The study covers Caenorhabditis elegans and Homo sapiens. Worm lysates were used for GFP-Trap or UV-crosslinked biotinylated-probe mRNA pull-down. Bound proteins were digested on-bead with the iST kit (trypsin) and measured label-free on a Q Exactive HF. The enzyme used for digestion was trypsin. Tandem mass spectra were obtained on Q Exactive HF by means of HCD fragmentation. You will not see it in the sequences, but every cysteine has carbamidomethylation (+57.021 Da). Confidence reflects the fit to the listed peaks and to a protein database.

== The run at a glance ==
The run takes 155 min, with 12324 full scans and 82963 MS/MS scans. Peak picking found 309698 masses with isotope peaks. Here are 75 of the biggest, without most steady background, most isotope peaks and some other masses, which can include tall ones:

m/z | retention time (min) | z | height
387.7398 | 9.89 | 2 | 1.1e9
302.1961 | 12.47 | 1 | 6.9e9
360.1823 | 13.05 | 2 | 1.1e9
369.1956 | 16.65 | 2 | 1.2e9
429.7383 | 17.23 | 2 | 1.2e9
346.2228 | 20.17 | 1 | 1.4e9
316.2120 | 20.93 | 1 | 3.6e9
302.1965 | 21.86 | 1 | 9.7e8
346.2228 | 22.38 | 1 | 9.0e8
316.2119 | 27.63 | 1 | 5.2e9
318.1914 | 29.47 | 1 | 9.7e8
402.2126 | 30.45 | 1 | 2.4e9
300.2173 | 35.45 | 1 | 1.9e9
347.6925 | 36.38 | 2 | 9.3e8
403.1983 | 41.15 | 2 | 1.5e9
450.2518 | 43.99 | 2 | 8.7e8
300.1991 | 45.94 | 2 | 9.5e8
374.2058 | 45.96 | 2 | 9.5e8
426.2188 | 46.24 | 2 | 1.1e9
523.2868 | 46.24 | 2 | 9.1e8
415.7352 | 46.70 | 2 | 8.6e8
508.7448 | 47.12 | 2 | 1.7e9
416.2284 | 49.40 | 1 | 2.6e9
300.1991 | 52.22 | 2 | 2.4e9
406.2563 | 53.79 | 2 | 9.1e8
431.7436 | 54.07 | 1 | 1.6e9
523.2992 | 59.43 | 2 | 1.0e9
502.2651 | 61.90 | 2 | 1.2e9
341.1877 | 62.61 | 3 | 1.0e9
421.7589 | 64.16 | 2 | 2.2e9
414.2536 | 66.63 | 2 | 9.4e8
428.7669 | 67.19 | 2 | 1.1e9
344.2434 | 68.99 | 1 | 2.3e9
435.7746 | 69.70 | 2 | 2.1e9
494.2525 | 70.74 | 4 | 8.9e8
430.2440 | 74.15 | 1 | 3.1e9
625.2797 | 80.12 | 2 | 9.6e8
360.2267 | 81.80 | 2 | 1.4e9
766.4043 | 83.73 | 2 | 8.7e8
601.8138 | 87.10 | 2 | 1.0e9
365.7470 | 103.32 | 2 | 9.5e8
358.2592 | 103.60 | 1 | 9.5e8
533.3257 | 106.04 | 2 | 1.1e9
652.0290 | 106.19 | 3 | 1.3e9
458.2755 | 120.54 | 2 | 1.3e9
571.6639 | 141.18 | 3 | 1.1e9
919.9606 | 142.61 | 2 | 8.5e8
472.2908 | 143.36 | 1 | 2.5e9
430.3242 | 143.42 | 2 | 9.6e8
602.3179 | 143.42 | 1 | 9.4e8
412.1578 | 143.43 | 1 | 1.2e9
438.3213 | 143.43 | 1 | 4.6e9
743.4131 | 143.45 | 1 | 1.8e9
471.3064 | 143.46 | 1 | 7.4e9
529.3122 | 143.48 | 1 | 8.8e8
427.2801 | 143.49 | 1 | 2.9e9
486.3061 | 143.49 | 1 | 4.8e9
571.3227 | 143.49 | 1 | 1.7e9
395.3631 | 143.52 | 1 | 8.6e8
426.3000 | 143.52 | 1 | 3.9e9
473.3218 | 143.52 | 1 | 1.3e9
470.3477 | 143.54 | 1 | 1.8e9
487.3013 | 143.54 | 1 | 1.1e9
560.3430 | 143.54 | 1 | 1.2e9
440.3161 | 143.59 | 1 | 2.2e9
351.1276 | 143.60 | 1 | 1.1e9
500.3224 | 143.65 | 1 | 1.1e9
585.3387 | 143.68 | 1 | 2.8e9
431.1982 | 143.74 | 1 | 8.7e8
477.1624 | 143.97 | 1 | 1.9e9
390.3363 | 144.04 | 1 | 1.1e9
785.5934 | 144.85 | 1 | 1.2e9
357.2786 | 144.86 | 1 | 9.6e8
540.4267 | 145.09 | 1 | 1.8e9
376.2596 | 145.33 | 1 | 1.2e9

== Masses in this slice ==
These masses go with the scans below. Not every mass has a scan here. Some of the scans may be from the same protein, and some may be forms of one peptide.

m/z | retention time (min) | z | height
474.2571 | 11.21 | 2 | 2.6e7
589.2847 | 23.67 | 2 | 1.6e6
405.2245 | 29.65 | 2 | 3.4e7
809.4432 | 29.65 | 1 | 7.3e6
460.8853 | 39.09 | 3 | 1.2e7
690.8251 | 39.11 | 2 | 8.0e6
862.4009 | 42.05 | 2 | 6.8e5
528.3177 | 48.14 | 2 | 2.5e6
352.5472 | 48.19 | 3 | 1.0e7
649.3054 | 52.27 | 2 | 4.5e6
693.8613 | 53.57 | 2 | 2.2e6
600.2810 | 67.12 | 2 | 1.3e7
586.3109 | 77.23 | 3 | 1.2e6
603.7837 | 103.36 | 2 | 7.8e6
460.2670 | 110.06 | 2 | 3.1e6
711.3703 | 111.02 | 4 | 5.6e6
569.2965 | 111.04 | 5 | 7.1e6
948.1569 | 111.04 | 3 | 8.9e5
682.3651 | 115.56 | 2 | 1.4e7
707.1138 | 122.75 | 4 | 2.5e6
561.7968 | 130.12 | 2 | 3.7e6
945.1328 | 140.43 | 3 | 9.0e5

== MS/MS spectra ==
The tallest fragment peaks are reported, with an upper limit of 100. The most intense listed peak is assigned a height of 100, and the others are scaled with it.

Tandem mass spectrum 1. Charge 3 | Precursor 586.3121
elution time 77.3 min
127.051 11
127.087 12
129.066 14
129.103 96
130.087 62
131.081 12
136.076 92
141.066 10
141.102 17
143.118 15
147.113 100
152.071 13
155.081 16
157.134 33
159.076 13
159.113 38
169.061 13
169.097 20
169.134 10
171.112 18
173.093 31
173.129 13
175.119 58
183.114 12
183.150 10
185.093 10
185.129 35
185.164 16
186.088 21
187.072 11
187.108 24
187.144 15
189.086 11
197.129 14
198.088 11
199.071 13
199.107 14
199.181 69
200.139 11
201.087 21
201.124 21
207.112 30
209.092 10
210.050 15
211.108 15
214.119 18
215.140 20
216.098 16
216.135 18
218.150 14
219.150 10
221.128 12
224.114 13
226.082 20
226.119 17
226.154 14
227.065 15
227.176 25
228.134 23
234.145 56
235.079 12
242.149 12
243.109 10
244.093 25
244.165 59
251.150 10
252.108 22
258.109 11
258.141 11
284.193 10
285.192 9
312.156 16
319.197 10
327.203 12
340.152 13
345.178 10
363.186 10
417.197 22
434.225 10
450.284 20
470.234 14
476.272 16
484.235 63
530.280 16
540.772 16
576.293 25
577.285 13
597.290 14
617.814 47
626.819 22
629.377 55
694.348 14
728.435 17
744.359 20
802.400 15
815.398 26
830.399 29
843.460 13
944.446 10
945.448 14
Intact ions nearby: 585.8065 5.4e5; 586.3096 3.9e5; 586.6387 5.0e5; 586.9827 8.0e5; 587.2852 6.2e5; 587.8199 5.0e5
Best match: unassigned

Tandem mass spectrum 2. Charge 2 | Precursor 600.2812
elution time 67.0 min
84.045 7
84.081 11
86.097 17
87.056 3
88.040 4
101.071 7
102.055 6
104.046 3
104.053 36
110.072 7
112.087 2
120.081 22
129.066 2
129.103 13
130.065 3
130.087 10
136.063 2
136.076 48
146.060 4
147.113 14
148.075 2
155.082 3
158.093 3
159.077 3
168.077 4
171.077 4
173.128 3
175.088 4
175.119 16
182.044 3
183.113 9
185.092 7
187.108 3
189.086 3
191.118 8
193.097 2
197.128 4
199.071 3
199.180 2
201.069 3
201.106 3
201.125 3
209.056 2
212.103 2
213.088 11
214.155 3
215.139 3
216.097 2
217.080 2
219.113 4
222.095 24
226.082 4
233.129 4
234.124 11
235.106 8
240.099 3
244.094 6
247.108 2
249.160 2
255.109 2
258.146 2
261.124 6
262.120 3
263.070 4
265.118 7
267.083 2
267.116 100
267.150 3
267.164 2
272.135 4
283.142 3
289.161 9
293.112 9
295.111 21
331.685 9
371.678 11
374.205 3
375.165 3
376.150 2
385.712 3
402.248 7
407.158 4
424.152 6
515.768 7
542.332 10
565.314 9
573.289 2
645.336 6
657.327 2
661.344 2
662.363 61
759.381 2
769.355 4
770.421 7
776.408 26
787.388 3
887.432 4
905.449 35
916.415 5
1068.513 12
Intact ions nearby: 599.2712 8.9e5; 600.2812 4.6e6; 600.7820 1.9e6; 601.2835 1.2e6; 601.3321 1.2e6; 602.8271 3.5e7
Best match: MYENPYINR
Probability correct: 0.99
Source protein: Probable NADH dehydrogenase [ubiquinone] 1 alpha subcomplex subunit 5 (ndua-5, Q18359)
Ion assignments:
- 267.116: a_2
- 662.363: y_5
- 136.076: imm Y
- 104.053: imm M
- 905.449: y_7
- 776.408: y_6
- 295.111: b_2
- 86.097: imm L/I
- 175.119: y_1
- 1068.513: y_8
- 565.314: y_4
- 293.112: internal YE
- 331.685: y_5++
- 289.161: y_2
- 265.118: internal YE-CO
- 84.045: imm E-H2O
- 402.248: y_3
- 424.152: b_3
- 102.055: imm E
- 244.094: internal EN
- 261.124: internal PY
- 645.336: y_5-NH3
- 272.135: y_2-NH3
- 233.129: internal PY-CO
- 407.158: internal YEN
- 226.082: internal EN-H2O
- 887.432: y_7-H2O
- 87.056: imm N
- 158.093: y_1-NH3
- 375.165: internal NPY
- 374.205: internal PYI
- 216.097: internal EN-CO
- 759.381: y_6-NH3
- 212.103: internal NP
- 112.087: imm R-NH3

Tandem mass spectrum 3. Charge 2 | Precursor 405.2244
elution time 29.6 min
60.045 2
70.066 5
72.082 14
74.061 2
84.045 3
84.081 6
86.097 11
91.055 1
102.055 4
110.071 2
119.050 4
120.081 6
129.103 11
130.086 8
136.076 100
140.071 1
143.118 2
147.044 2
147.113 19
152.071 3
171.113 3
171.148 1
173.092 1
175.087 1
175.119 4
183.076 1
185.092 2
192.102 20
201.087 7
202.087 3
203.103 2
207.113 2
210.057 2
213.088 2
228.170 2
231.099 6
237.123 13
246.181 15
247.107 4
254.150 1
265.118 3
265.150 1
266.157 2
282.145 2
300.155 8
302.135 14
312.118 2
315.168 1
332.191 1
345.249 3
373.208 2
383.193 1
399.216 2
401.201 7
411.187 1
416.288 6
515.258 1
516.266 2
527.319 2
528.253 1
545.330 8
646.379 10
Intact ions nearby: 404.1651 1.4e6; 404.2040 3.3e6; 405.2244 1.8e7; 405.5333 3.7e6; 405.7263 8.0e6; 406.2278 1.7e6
Best match: YTEAVVK
Probability correct: 0.99
Source protein: Probable NADH dehydrogenase [ubiquinone] 1 alpha subcomplex subunit 5 (ndua-5, Q18359)
Ion assignments:
- 136.076: imm Y
- 147.113: y_1
- 246.181: y_2
- 72.082: imm V
- 302.135: internal TEA
- 237.123: a_2
- 129.103: y_1-H2O
- 646.379: y_6
- 130.086: y_1-NH3
- 300.155: internal EAV
- 545.330: y_5
- 201.087: internal EA
- 401.201: internal TEAV
- 416.288: y_4
- 84.081: imm K-NH3
- 231.099: internal TE
- 247.107: b_2-H2O
- 102.055: imm E
- 265.118: b_2
- 345.249: y_3
- 171.113: internal AV
- 84.045: imm E-H2O
- 228.170: y_2-H2O
- 527.319: y_5-H2O
- 203.103: internal TE-CO
- 74.061: imm T
- 282.145: internal EAV-H2O
- 213.088: internal TE-H2O
- 143.118: internal AV-CO
- 183.076: internal EA-H2O
- 173.092: internal EA-CO

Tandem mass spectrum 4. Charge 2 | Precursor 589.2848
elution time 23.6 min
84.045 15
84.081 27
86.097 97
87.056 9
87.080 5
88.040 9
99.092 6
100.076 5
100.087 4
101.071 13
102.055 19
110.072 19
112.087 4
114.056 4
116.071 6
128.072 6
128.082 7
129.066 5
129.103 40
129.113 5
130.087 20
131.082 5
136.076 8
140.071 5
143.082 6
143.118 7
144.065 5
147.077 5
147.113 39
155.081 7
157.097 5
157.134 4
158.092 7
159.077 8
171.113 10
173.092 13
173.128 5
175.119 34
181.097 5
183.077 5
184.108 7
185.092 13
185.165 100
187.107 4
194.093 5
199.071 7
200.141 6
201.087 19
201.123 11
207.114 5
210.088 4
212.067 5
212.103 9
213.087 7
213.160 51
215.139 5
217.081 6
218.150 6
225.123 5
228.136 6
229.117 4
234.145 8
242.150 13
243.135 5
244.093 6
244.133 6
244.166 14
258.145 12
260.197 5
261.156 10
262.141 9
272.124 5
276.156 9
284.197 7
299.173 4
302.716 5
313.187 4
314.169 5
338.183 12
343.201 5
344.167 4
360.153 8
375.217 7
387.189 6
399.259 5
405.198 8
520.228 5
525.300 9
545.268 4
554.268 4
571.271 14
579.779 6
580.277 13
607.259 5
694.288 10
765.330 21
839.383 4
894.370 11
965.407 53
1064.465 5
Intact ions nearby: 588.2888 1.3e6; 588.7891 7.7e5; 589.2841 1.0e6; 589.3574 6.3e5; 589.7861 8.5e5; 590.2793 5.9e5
Best match: IVAEASSDEEK
Probability correct: 0.99
Source protein: VAB-10B protein (G5EFM3)
Ion assignments:
- 185.165: a_2
- 86.097: imm L/I
- 965.407: y_9
- 213.160: b_2
- 129.103: y_1-H2O
- 147.113: y_1
- 84.081: imm K-NH3
- 765.330: y_7
- 130.087: y_1-NH3
- 102.055: imm E
- 201.087: internal AE
- 84.045: imm E-H2O
- 580.277: precursor-H2O++
- 173.092: internal AE-CO
- 258.145: y_2-H2O
- 894.370: y_8
- 694.288: y_6
- 171.113: internal VA
- 88.040: imm D
- 276.156: y_2
- 159.077: internal AS
- 405.198: y_3
- 284.197: b_3
- 143.118: internal VA-CO
- 387.189: y_3-H2O
- 272.124: internal AEA
- 131.082: internal AS-CO
- 520.228: y_4
- 183.077: internal AE-H2O
- 607.259: y_5

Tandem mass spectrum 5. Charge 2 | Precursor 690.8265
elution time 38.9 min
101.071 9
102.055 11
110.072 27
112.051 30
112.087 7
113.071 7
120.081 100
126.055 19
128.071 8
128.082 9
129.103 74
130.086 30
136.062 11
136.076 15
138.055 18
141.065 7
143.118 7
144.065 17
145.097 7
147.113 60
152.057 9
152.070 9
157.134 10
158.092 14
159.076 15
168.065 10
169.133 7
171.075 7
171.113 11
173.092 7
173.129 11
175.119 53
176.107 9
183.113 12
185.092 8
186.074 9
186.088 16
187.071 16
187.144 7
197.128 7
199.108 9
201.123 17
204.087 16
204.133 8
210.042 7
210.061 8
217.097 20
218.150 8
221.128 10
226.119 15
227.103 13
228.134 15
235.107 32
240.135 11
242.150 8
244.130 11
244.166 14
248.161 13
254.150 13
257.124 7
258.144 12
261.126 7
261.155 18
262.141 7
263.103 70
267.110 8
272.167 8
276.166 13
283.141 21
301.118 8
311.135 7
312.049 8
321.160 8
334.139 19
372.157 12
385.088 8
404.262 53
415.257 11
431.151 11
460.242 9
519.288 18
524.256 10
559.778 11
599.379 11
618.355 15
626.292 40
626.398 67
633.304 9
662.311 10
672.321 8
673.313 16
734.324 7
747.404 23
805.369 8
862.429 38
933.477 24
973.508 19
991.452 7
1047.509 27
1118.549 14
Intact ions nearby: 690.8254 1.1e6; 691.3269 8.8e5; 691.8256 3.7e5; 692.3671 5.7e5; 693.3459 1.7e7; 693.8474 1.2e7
Best match: FDANADEVDTRK
Probability correct: 0.99
Source protein: NADH dehydrogenase [ubiquinone] 1 beta subcomplex subunit 9 (C16A3.5, Q18036)
Ion assignments:
- 120.081: imm F
- 129.103: y_1-H2O
- 263.103: b_2
- 147.113: y_1
- 404.262: y_3
- 862.429: y_7
- 235.107: a_2
- 130.086: y_1-NH3
- 1047.509: y_9
- 933.477: y_8
- 747.404: y_6
- 334.139: b_3
- 519.288: y_4
- 618.355: y_5
- 1118.549: y_10
- 102.055: imm E
- 431.151: b_4-NH3
- 559.778: y_10++
- 524.256: y_9++
- 257.124: internal ANA
- 112.087: imm R-NH3

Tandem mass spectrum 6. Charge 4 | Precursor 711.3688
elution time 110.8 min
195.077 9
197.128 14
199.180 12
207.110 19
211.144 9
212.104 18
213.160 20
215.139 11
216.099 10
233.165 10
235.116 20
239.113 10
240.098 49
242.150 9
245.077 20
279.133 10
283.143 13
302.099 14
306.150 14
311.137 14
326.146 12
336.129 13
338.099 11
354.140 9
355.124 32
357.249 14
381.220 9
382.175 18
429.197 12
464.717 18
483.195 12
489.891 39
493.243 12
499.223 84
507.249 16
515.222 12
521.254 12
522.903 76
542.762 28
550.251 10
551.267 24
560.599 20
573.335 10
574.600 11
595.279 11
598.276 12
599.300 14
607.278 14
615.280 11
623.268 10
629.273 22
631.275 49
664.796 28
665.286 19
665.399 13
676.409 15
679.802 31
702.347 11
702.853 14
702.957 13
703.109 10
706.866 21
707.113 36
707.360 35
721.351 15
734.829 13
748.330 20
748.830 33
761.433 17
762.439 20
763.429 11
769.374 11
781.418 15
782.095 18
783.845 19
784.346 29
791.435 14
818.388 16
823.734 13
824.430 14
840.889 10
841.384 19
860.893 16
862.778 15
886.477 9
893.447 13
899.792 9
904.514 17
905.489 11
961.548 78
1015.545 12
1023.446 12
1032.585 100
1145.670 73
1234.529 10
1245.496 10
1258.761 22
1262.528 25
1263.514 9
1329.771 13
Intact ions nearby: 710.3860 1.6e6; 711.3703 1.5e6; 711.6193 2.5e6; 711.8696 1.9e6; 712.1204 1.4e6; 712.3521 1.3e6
Best match: QQDEGVSDRTYPHAIIAGIDRYPLK
Probability correct: 0.99
Source protein: Large ribosomal subunit protein eL27 (rpl-27, P91914)
Ion assignments:
- 1032.585: y_9
- 499.223: b_9-H2O++
- 961.548: y_8
- 1145.670: y_10
- 631.275: b_11-H2O++
- 240.098: b_2-NH3
- 707.113: precursor-NH3++++
- 707.360: precursor-NH3++++ 13C
- 748.830: b_13-NH3++
- 355.124: b_3-NH3
- 679.802: b_12-H2O++
- 784.346: b_14-NH3++
- 1262.528: b_11-NH3
- 1258.761: y_11
- 706.866: precursor-H2O++++
- 235.116: internal PH
- 245.077: internal DE
- 748.330: b_13-H2O++
- 783.845: b_14-H2O++
- 841.384: b_15-NH3++ 13C
- 904.514: y_7
- 676.409: y_5
- 862.778: y_23+++
- 781.418: y_21+++
- 357.249: y_3
- 302.099: internal DEG
- 791.435: y_6
- 824.430: y_22+++
- 1329.771: y_12
- 665.399: y_12++
- 1015.545: y_9-NH3
- 905.489: y_16-H2O++
- 573.335: y_10++
- 239.113: b_2-H2O
- 840.889: b_15-NH3++
- 211.144: internal PL
- 354.140: b_3-H2O
- 242.150: internal IAG

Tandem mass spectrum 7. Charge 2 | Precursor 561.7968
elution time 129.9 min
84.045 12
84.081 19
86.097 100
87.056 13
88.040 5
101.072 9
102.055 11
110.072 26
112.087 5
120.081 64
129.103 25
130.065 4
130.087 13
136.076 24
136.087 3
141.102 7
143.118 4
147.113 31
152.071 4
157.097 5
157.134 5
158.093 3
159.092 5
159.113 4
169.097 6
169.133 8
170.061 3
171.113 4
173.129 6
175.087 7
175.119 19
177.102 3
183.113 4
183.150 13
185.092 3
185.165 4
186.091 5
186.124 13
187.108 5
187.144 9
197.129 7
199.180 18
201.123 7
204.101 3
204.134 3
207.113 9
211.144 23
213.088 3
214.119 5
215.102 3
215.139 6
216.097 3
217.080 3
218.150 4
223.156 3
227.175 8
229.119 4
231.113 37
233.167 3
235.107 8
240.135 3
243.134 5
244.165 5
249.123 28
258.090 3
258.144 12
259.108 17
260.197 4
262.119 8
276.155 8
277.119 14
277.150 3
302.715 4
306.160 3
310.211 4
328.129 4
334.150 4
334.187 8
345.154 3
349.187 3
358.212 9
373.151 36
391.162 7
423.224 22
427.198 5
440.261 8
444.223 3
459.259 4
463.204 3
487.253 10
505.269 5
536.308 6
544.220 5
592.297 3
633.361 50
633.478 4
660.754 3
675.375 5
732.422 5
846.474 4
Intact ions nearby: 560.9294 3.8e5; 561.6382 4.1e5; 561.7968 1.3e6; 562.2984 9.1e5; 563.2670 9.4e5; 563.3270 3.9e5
Best match: EFNVPLFEK
Probability correct: 0.99
Source protein: Chloride intracellular channel exc-4 (exc-4, Q8WQA4)
Ion assignments:
- 86.097: imm L/I
- 120.081: imm F
- 633.361: y_5
- 373.151: b_3-H2O
- 147.113: y_1
- 249.123: a_2
- 129.103: y_1-H2O
- 211.144: internal PL
- 423.224: y_3
- 84.081: imm K-NH3
- 259.108: b_2-H2O
- 277.119: b_2
- 186.124: internal NV-CO
- 183.150: internal PL-CO
- 87.056: imm N
- 130.087: y_1-NH3
- 84.045: imm E-H2O
- 258.144: y_2-H2O
- 102.055: a_1
- 487.253: internal PLFE
- 358.212: internal PLF
- 276.155: y_2
- 169.133: internal VP-CO
- 262.119: internal FN
- 197.129: internal VP
- 391.162: b_3
- 536.308: y_4
- 732.422: y_6
- 214.119: internal NV
- 846.474: y_7
- 310.211: internal VPL

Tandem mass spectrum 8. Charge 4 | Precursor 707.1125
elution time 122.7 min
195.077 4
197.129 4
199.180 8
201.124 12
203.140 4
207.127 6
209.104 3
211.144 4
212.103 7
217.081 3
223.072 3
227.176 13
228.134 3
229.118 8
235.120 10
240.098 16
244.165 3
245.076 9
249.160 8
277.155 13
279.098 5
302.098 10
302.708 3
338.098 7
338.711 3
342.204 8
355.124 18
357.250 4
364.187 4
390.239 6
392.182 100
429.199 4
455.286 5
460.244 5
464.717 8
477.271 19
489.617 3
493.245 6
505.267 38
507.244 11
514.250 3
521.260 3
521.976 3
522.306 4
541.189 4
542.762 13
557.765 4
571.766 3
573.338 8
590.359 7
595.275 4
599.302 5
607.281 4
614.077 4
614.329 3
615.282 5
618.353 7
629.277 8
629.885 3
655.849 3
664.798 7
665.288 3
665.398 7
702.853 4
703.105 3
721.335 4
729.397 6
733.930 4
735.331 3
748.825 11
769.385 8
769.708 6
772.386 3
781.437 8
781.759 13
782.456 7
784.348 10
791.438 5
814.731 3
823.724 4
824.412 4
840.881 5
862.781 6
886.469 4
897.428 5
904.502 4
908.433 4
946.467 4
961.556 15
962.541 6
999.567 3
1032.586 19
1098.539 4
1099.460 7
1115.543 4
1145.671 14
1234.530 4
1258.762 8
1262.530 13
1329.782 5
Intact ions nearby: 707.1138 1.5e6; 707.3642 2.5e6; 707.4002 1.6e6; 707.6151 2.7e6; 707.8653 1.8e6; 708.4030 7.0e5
Against scan 6, this peptide measures about 17.03 Da lighter. The peaks in common include that scan's y_8, y_9, y_10, y_10++, y_11, y_12, y_12++ and y_23+++.
Best match: [-17.0265]-QQDEGVSDRTYPHAIIAGIDRYPLK
Probability correct: 0.99
Source protein: Large ribosomal subunit protein eL27 (rpl-27, P91914)
Ion assignments:
- 1032.586: y_9
- 355.124: b_3
- 240.098: b_2
- 961.556: y_8
- 1145.671: y_10
- 1262.530: b_11
- 748.825: b_13++
- 302.098: internal DEG
- 784.348: b_14++
- 769.385: b_21+++
- 573.338: y_10++
- 1258.762: y_11
- 781.437: y_21+++
- 338.098: b_3-NH3
- 212.103: a_2
- 665.398: y_12++
- 1099.460: b_10
- 782.456: y_14++
- 729.397: y_19+++
- 862.781: y_23+++
- 1329.782: y_12
- 840.881: b_15++
- 791.438: y_6
- 897.428: b_16++
- 1234.530: a_11
- 823.724: b_22+++
- 357.250: y_3
- 733.930: y_13++
- 522.306: y_14+++ 13C
- 541.189: b_5
- 702.853: precursor-NH3++++
- 223.072: b_2-NH3
- 703.105: precursor-NH3++++ 13C
- 521.976: y_14+++
- 489.617: y_13+++
- 629.885: y_11++
- 338.711: y_5++

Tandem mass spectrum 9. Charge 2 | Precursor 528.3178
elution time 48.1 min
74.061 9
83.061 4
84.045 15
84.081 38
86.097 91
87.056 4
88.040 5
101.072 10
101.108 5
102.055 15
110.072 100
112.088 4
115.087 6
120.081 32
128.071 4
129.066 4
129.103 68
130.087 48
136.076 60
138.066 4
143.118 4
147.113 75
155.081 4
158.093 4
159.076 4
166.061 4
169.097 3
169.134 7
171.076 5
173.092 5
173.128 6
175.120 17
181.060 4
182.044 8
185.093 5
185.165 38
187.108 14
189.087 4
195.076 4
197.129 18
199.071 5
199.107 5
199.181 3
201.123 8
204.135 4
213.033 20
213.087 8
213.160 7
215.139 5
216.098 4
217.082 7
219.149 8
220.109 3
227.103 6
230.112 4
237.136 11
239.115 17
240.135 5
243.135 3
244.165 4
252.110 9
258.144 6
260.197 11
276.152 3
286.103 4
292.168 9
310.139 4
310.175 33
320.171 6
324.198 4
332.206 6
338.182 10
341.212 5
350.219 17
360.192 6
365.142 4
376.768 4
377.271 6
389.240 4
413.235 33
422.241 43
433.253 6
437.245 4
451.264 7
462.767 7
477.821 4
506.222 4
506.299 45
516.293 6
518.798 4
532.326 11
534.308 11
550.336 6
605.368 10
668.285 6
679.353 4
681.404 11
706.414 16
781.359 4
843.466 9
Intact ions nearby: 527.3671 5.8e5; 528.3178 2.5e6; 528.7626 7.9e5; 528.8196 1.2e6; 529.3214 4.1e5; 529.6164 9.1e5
Best match: IVHTVPVYK
Probability correct: 0.99
Source protein: Uncharacterized protein (C46G7.2, O02141)
Ion assignments:
- 110.072: imm H
- 86.097: imm L/I
- 147.113: y_1
- 129.103: y_1-H2O
- 136.076: imm Y
- 130.087: y_1-NH3
- 506.299: y_4
- 422.241: y_7++
- 84.081: imm K-NH3
- 185.165: a_2
- 310.175: y_2
- 413.235: y_7-H2O++
- 197.129: internal VP
- 350.219: b_3
- 239.115: internal HT
- 706.414: y_6
- 237.136: internal VH
- 532.326: b_5-H2O
- 338.182: internal VHT
- 605.368: y_5
- 74.061: imm T
- 843.466: y_7
- 292.168: y_2-H2O
- 201.123: internal TV
- 462.767: y_8-H2O++
- 169.134: internal VP-CO
- 451.264: b_4
- 213.160: b_2
- 360.192: internal PVY
- 320.171: internal VHT-H2O
- 433.253: b_4-H2O
- 173.128: internal TV-CO
- 332.206: b_3-H2O
- 550.336: b_5
- 101.108: imm K
- 324.198: b_6++

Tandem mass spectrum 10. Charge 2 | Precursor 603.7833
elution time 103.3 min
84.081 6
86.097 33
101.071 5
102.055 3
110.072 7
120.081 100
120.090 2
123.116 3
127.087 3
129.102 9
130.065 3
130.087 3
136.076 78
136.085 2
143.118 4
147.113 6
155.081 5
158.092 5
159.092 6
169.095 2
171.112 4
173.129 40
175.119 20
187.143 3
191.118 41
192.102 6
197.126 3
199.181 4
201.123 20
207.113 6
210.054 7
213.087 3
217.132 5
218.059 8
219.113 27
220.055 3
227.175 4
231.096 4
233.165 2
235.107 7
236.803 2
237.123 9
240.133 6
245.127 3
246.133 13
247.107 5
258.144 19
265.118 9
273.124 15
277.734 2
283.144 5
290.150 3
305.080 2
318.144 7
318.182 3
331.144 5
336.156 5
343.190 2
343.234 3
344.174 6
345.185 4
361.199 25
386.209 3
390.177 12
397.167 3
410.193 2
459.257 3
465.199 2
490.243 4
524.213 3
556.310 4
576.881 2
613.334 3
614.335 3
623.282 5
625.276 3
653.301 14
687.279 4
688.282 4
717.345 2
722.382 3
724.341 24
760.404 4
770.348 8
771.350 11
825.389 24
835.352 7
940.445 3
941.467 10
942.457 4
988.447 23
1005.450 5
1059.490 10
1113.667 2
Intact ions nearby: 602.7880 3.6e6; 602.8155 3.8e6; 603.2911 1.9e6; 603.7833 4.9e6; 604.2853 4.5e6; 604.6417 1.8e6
Best match: FAYTAYEWR
Probability correct: 0.99
Source protein: Uncharacterized protein (C46G7.2, O02141)
Ion assignments:
- 120.081: imm F
- 136.076: imm Y
- 191.118: a_2
- 219.113: b_2
- 361.199: y_2
- 825.389: y_6
- 724.341: y_5
- 988.447: y_7
- 175.119: y_1
- 653.301: y_4
- 1059.490: y_8
- 237.123: internal YT-CO
- 265.118: internal YT
- 318.144: internal AYT-H2O
- 235.107: internal AY
- 207.113: internal AY-CO
- 344.174: y_2-NH3
- 159.092: imm W
- 336.156: internal AYT
- 158.092: y_1-NH3
- 247.107: internal YT-H2O
- 490.243: y_3
- 102.055: imm E
- 343.190: y_2-H2O
- 465.199: internal TAYE

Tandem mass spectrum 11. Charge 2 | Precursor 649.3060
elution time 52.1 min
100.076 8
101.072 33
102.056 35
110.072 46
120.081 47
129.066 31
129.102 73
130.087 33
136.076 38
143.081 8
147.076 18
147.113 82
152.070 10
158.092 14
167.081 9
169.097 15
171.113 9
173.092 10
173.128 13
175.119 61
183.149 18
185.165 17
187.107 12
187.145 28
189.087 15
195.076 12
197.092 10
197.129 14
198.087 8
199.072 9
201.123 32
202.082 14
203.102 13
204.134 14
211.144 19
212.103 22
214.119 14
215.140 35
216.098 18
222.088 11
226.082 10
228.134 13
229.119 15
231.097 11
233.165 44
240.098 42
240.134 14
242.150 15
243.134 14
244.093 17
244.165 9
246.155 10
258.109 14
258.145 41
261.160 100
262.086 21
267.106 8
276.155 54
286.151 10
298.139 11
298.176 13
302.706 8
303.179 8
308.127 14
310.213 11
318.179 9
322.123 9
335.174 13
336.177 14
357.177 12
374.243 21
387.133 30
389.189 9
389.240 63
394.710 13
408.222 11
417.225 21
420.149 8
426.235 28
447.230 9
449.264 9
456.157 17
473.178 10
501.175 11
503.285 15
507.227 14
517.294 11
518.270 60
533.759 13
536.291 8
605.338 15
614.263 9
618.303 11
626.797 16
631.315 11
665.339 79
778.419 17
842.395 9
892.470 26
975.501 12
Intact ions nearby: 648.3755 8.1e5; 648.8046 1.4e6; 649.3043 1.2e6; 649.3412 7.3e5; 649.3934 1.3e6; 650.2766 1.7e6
Best match: EQM[+15.9949]NLFTNQR as its M+1 isotope
Probability correct: 0.99
Source protein: Chloride intracellular channel exc-4 (exc-4, Q8WQA4)
Ion assignments:
- 665.339: y_5
- 175.119: y_1
- 518.270: y_4
- 120.081: imm F
- 240.098: b_2-H2O
- 102.056: a_1
- 101.072: imm Q
- 387.133: b_3-H2O
- 892.470: y_7
- 417.225: y_3
- 778.419: y_6
- 258.109: b_2
- 158.092: y_1-NH3
- 975.501: y_8-CH4SO
- 501.175: b_4-H2O
- 286.151: y_2-NH3
- 614.263: b_5-H2O
- 303.179: y_2

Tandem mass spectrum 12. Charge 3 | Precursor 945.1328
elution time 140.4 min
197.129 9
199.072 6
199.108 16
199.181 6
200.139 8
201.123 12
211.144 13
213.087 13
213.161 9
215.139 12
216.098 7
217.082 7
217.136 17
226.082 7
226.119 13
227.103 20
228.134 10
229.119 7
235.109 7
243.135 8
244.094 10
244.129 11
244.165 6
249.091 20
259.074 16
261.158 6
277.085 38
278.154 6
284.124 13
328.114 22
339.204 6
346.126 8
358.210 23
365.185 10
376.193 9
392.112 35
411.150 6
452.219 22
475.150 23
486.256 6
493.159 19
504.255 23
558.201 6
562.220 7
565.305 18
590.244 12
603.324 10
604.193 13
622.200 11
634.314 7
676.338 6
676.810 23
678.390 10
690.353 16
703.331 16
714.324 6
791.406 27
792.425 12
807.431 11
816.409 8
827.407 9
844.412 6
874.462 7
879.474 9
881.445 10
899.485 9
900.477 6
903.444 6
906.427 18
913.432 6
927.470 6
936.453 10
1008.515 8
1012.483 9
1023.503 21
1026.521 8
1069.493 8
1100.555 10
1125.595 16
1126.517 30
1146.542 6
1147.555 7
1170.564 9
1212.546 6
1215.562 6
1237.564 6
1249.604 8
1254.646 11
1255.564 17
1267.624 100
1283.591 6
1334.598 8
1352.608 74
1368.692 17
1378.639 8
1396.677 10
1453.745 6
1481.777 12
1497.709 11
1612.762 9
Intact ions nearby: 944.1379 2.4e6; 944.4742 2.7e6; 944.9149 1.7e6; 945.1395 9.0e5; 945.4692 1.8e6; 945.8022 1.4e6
Best match: AATLANIHSFVENLPEGYDTSVGASGGR
Probability correct: 0.99
Source protein: p-GlycoProtein related (pgp-4, Q20331)
Ion assignments:
- 1352.608: y_14
- 1126.517: y_12
- 791.406: y_9
- 676.810: y_14++
- 504.255: y_6
- 906.427: y_10
- 1368.692: b_13
- 1255.564: y_13
- 1125.595: b_11
- 690.353: y_8
- 284.124: internal PEG
- 226.119: b_3-H2O
- 1481.777: b_14
- 792.425: b_8
- 244.129: b_3
- 1254.646: b_12
- 228.134: internal VGA
- 603.324: y_7
- 879.474: b_9
- 376.193: y_4
- 1012.483: y_20-H2O++
- 1069.493: y_11
- 1008.515: b_10-H2O
- 1334.598: y_14-H2O
- 1026.521: b_10
- 216.098: internal GAS
- 339.204: b_4-H2O
- 676.338: b_13-NH3++
- 1237.564: y_13-H2O
- 1146.542: y_22++
Apparently also in the isolation window: M[+15.9949]EDTEPFSEELLSSMK, charge 2, m/z 944.92; its peaks: b_2 277.085, y_2 278.154, y_3 365.185, b_3 392.112, y_4 452.219, b_4 493.159, y_5 565.305, b_5 622.200, y_6 678.390, y_7 807.431, y_9 1023.503, y_10 1170.564, y_11 1267.624, y_12 1396.677, y_13 1497.709

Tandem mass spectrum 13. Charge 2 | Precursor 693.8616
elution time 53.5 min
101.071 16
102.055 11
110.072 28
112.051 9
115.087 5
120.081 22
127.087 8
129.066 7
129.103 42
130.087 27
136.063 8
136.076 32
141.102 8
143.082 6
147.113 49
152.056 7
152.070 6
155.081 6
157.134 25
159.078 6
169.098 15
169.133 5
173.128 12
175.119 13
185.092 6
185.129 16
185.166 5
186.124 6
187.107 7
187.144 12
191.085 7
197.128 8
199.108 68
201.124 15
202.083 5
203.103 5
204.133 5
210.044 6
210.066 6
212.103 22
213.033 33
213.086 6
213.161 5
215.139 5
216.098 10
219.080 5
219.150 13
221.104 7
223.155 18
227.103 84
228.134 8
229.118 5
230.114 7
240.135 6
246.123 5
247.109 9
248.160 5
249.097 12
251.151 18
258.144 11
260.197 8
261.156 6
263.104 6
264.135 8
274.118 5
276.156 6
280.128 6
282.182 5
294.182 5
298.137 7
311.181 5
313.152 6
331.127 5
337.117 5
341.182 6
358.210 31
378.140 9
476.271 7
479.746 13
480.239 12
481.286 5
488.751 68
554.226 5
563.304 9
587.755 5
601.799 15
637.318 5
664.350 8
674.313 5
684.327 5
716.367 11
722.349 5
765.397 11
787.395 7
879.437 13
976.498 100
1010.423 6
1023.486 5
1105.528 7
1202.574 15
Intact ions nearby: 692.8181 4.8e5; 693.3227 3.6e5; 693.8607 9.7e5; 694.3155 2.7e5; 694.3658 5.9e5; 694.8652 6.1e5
Best match: IAPEPNTTSSLEK
Probability correct: 0.99
Source protein: VAB-10B protein (G5EFM3)
Ion assignments:
- 976.498: y_9
- 488.751: y_9++
- 147.113: y_1
- 129.103: y_1-H2O
- 130.087: y_1-NH3
- 157.134: a_2
- 185.129: b_2
- 601.799: y_11++
- 1202.574: y_11
- 879.437: y_8
- 479.746: y_9-H2O++
- 480.239: y_9-NH3++
- 102.055: imm E
- 765.397: y_7
- 258.144: y_2-H2O
- 563.304: y_5
- 664.350: y_6
- 476.271: y_4
- 1105.528: y_10
- 276.156: y_2
- 313.152: internal PNT
- 637.318: y_12++
- 282.182: b_3

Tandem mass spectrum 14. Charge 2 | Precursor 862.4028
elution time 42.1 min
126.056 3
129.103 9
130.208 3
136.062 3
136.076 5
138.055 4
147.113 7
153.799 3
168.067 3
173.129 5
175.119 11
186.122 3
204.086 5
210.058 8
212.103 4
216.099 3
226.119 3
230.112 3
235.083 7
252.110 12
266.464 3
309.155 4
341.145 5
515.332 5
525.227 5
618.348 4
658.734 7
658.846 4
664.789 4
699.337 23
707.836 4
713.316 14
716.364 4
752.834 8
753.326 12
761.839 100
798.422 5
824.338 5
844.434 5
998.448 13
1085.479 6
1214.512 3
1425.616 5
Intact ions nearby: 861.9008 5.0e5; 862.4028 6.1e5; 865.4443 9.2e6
Best match: not identified

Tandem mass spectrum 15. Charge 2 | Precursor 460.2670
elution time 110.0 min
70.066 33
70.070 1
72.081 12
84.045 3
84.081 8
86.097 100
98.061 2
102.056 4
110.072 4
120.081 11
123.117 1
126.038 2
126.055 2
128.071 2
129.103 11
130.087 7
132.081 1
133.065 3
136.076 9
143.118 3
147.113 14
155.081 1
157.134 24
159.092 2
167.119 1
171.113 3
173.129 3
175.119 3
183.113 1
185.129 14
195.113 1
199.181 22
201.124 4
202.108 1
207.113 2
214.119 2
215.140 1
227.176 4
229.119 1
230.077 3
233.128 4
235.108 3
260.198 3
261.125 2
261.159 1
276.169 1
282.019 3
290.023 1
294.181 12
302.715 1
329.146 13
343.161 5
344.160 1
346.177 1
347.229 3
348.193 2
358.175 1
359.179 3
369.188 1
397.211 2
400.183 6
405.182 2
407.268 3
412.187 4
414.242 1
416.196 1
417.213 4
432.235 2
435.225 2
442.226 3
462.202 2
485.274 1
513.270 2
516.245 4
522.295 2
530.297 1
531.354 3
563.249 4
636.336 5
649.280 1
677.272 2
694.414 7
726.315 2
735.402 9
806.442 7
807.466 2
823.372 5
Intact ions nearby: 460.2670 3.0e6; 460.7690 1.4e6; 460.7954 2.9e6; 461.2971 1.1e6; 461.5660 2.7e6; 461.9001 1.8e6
Best match: LAVNDIFK
Probability correct: 0.99
Source protein: p-GlycoProtein related (pgp-4, Q20331)
Ion assignments:
- 86.097: imm L/I
- 157.134: a_2
- 147.113: y_1
- 185.129: b_2
- 329.146: internal VND
- 72.081: imm V
- 294.181: y_2
- 129.103: y_1-H2O
- 120.081: imm F
- 735.402: y_6
- 84.081: imm K-NH3
- 806.442: y_7
- 130.087: y_1-NH3
- 400.183: internal AVND
- 343.161: internal NDI
- 636.336: y_5
- 201.124: internal DI-CO
- 407.268: y_3
- 230.077: internal ND
- 171.113: internal AV
- 143.118: internal AV-CO
- 214.119: internal VN
- 522.295: y_4
- 513.270: b_5
- 167.119: b_2-H2O
- 485.274: a_5
- 229.119: internal DI
- 261.159: internal IF
- 276.169: y_2-H2O

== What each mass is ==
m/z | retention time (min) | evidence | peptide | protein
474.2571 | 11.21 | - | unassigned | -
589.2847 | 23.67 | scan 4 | IVAEASSDEEK | VAB-10B protein (G5EFM3)
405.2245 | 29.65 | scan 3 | YTEAVVK | ndua-5
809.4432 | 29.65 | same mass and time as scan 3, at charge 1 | YTEAVVK | ndua-5
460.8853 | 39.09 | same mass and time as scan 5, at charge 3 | FDANADEVDTRK | C16A3.5
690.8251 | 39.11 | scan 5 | FDANADEVDTRK | C16A3.5
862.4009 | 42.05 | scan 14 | unassigned | -
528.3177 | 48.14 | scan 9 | IVHTVPVYK | C46G7.2
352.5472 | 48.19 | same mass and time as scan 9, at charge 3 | IVHTVPVYK | C46G7.2
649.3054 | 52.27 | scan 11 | EQM[+15.9949]NLFTNQR as its M+1 isotope | exc-4
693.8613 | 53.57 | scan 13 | IAPEPNTTSSLEK | VAB-10B protein (G5EFM3)
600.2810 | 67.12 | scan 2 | MYENPYINR | ndua-5
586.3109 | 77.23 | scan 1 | unassigned | -
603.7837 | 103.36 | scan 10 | FAYTAYEWR | C46G7.2
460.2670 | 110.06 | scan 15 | LAVNDIFK | pgp-4
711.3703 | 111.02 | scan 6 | QQDEGVSDRTYPHAIIAGIDRYPLK | rpl-27
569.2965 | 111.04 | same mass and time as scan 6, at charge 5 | QQDEGVSDRTYPHAIIAGIDRYPLK | rpl-27
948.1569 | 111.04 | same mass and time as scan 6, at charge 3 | QQDEGVSDRTYPHAIIAGIDRYPLK | rpl-27
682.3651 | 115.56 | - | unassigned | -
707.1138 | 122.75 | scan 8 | [-17.0265]-QQDEGVSDRTYPHAIIAGIDRYPLK | rpl-27
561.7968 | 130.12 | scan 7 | EFNVPLFEK | exc-4
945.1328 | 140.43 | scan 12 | AATLANIHSFVENLPEGYDTSVGASGGR | pgp-4

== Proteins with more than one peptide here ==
- Scans 2 and 3: 2 peptides of Probable NADH dehydrogenase [ubiquinone] 1 alpha subcomplex subunit 5 (ndua-5, Q18359). These scans cover residues 19-27 and 81-87 of its 150 residues.
- Scans 4 and 13: 2 peptides of VAB-10B protein (G5EFM3). These scans cover residues 2950-2960 and 4221-4233 of its 4944 residues.
- Scans 7 and 11: 2 peptides of Chloride intracellular channel exc-4 (exc-4, Q8WQA4). These scans cover residues 106-114 and 249-258 of its 290 residues.
- Scans 9 and 10: 2 peptides of Uncharacterized protein (C46G7.2, O02141). These scans cover residues 99-107 and 195-203 of its 250 residues.
- Scans 12 and 15: 2 peptides of p-GlycoProtein related (pgp-4, Q20331). These scans cover residues 356-363 and 1152-1179 of its 1280 residues.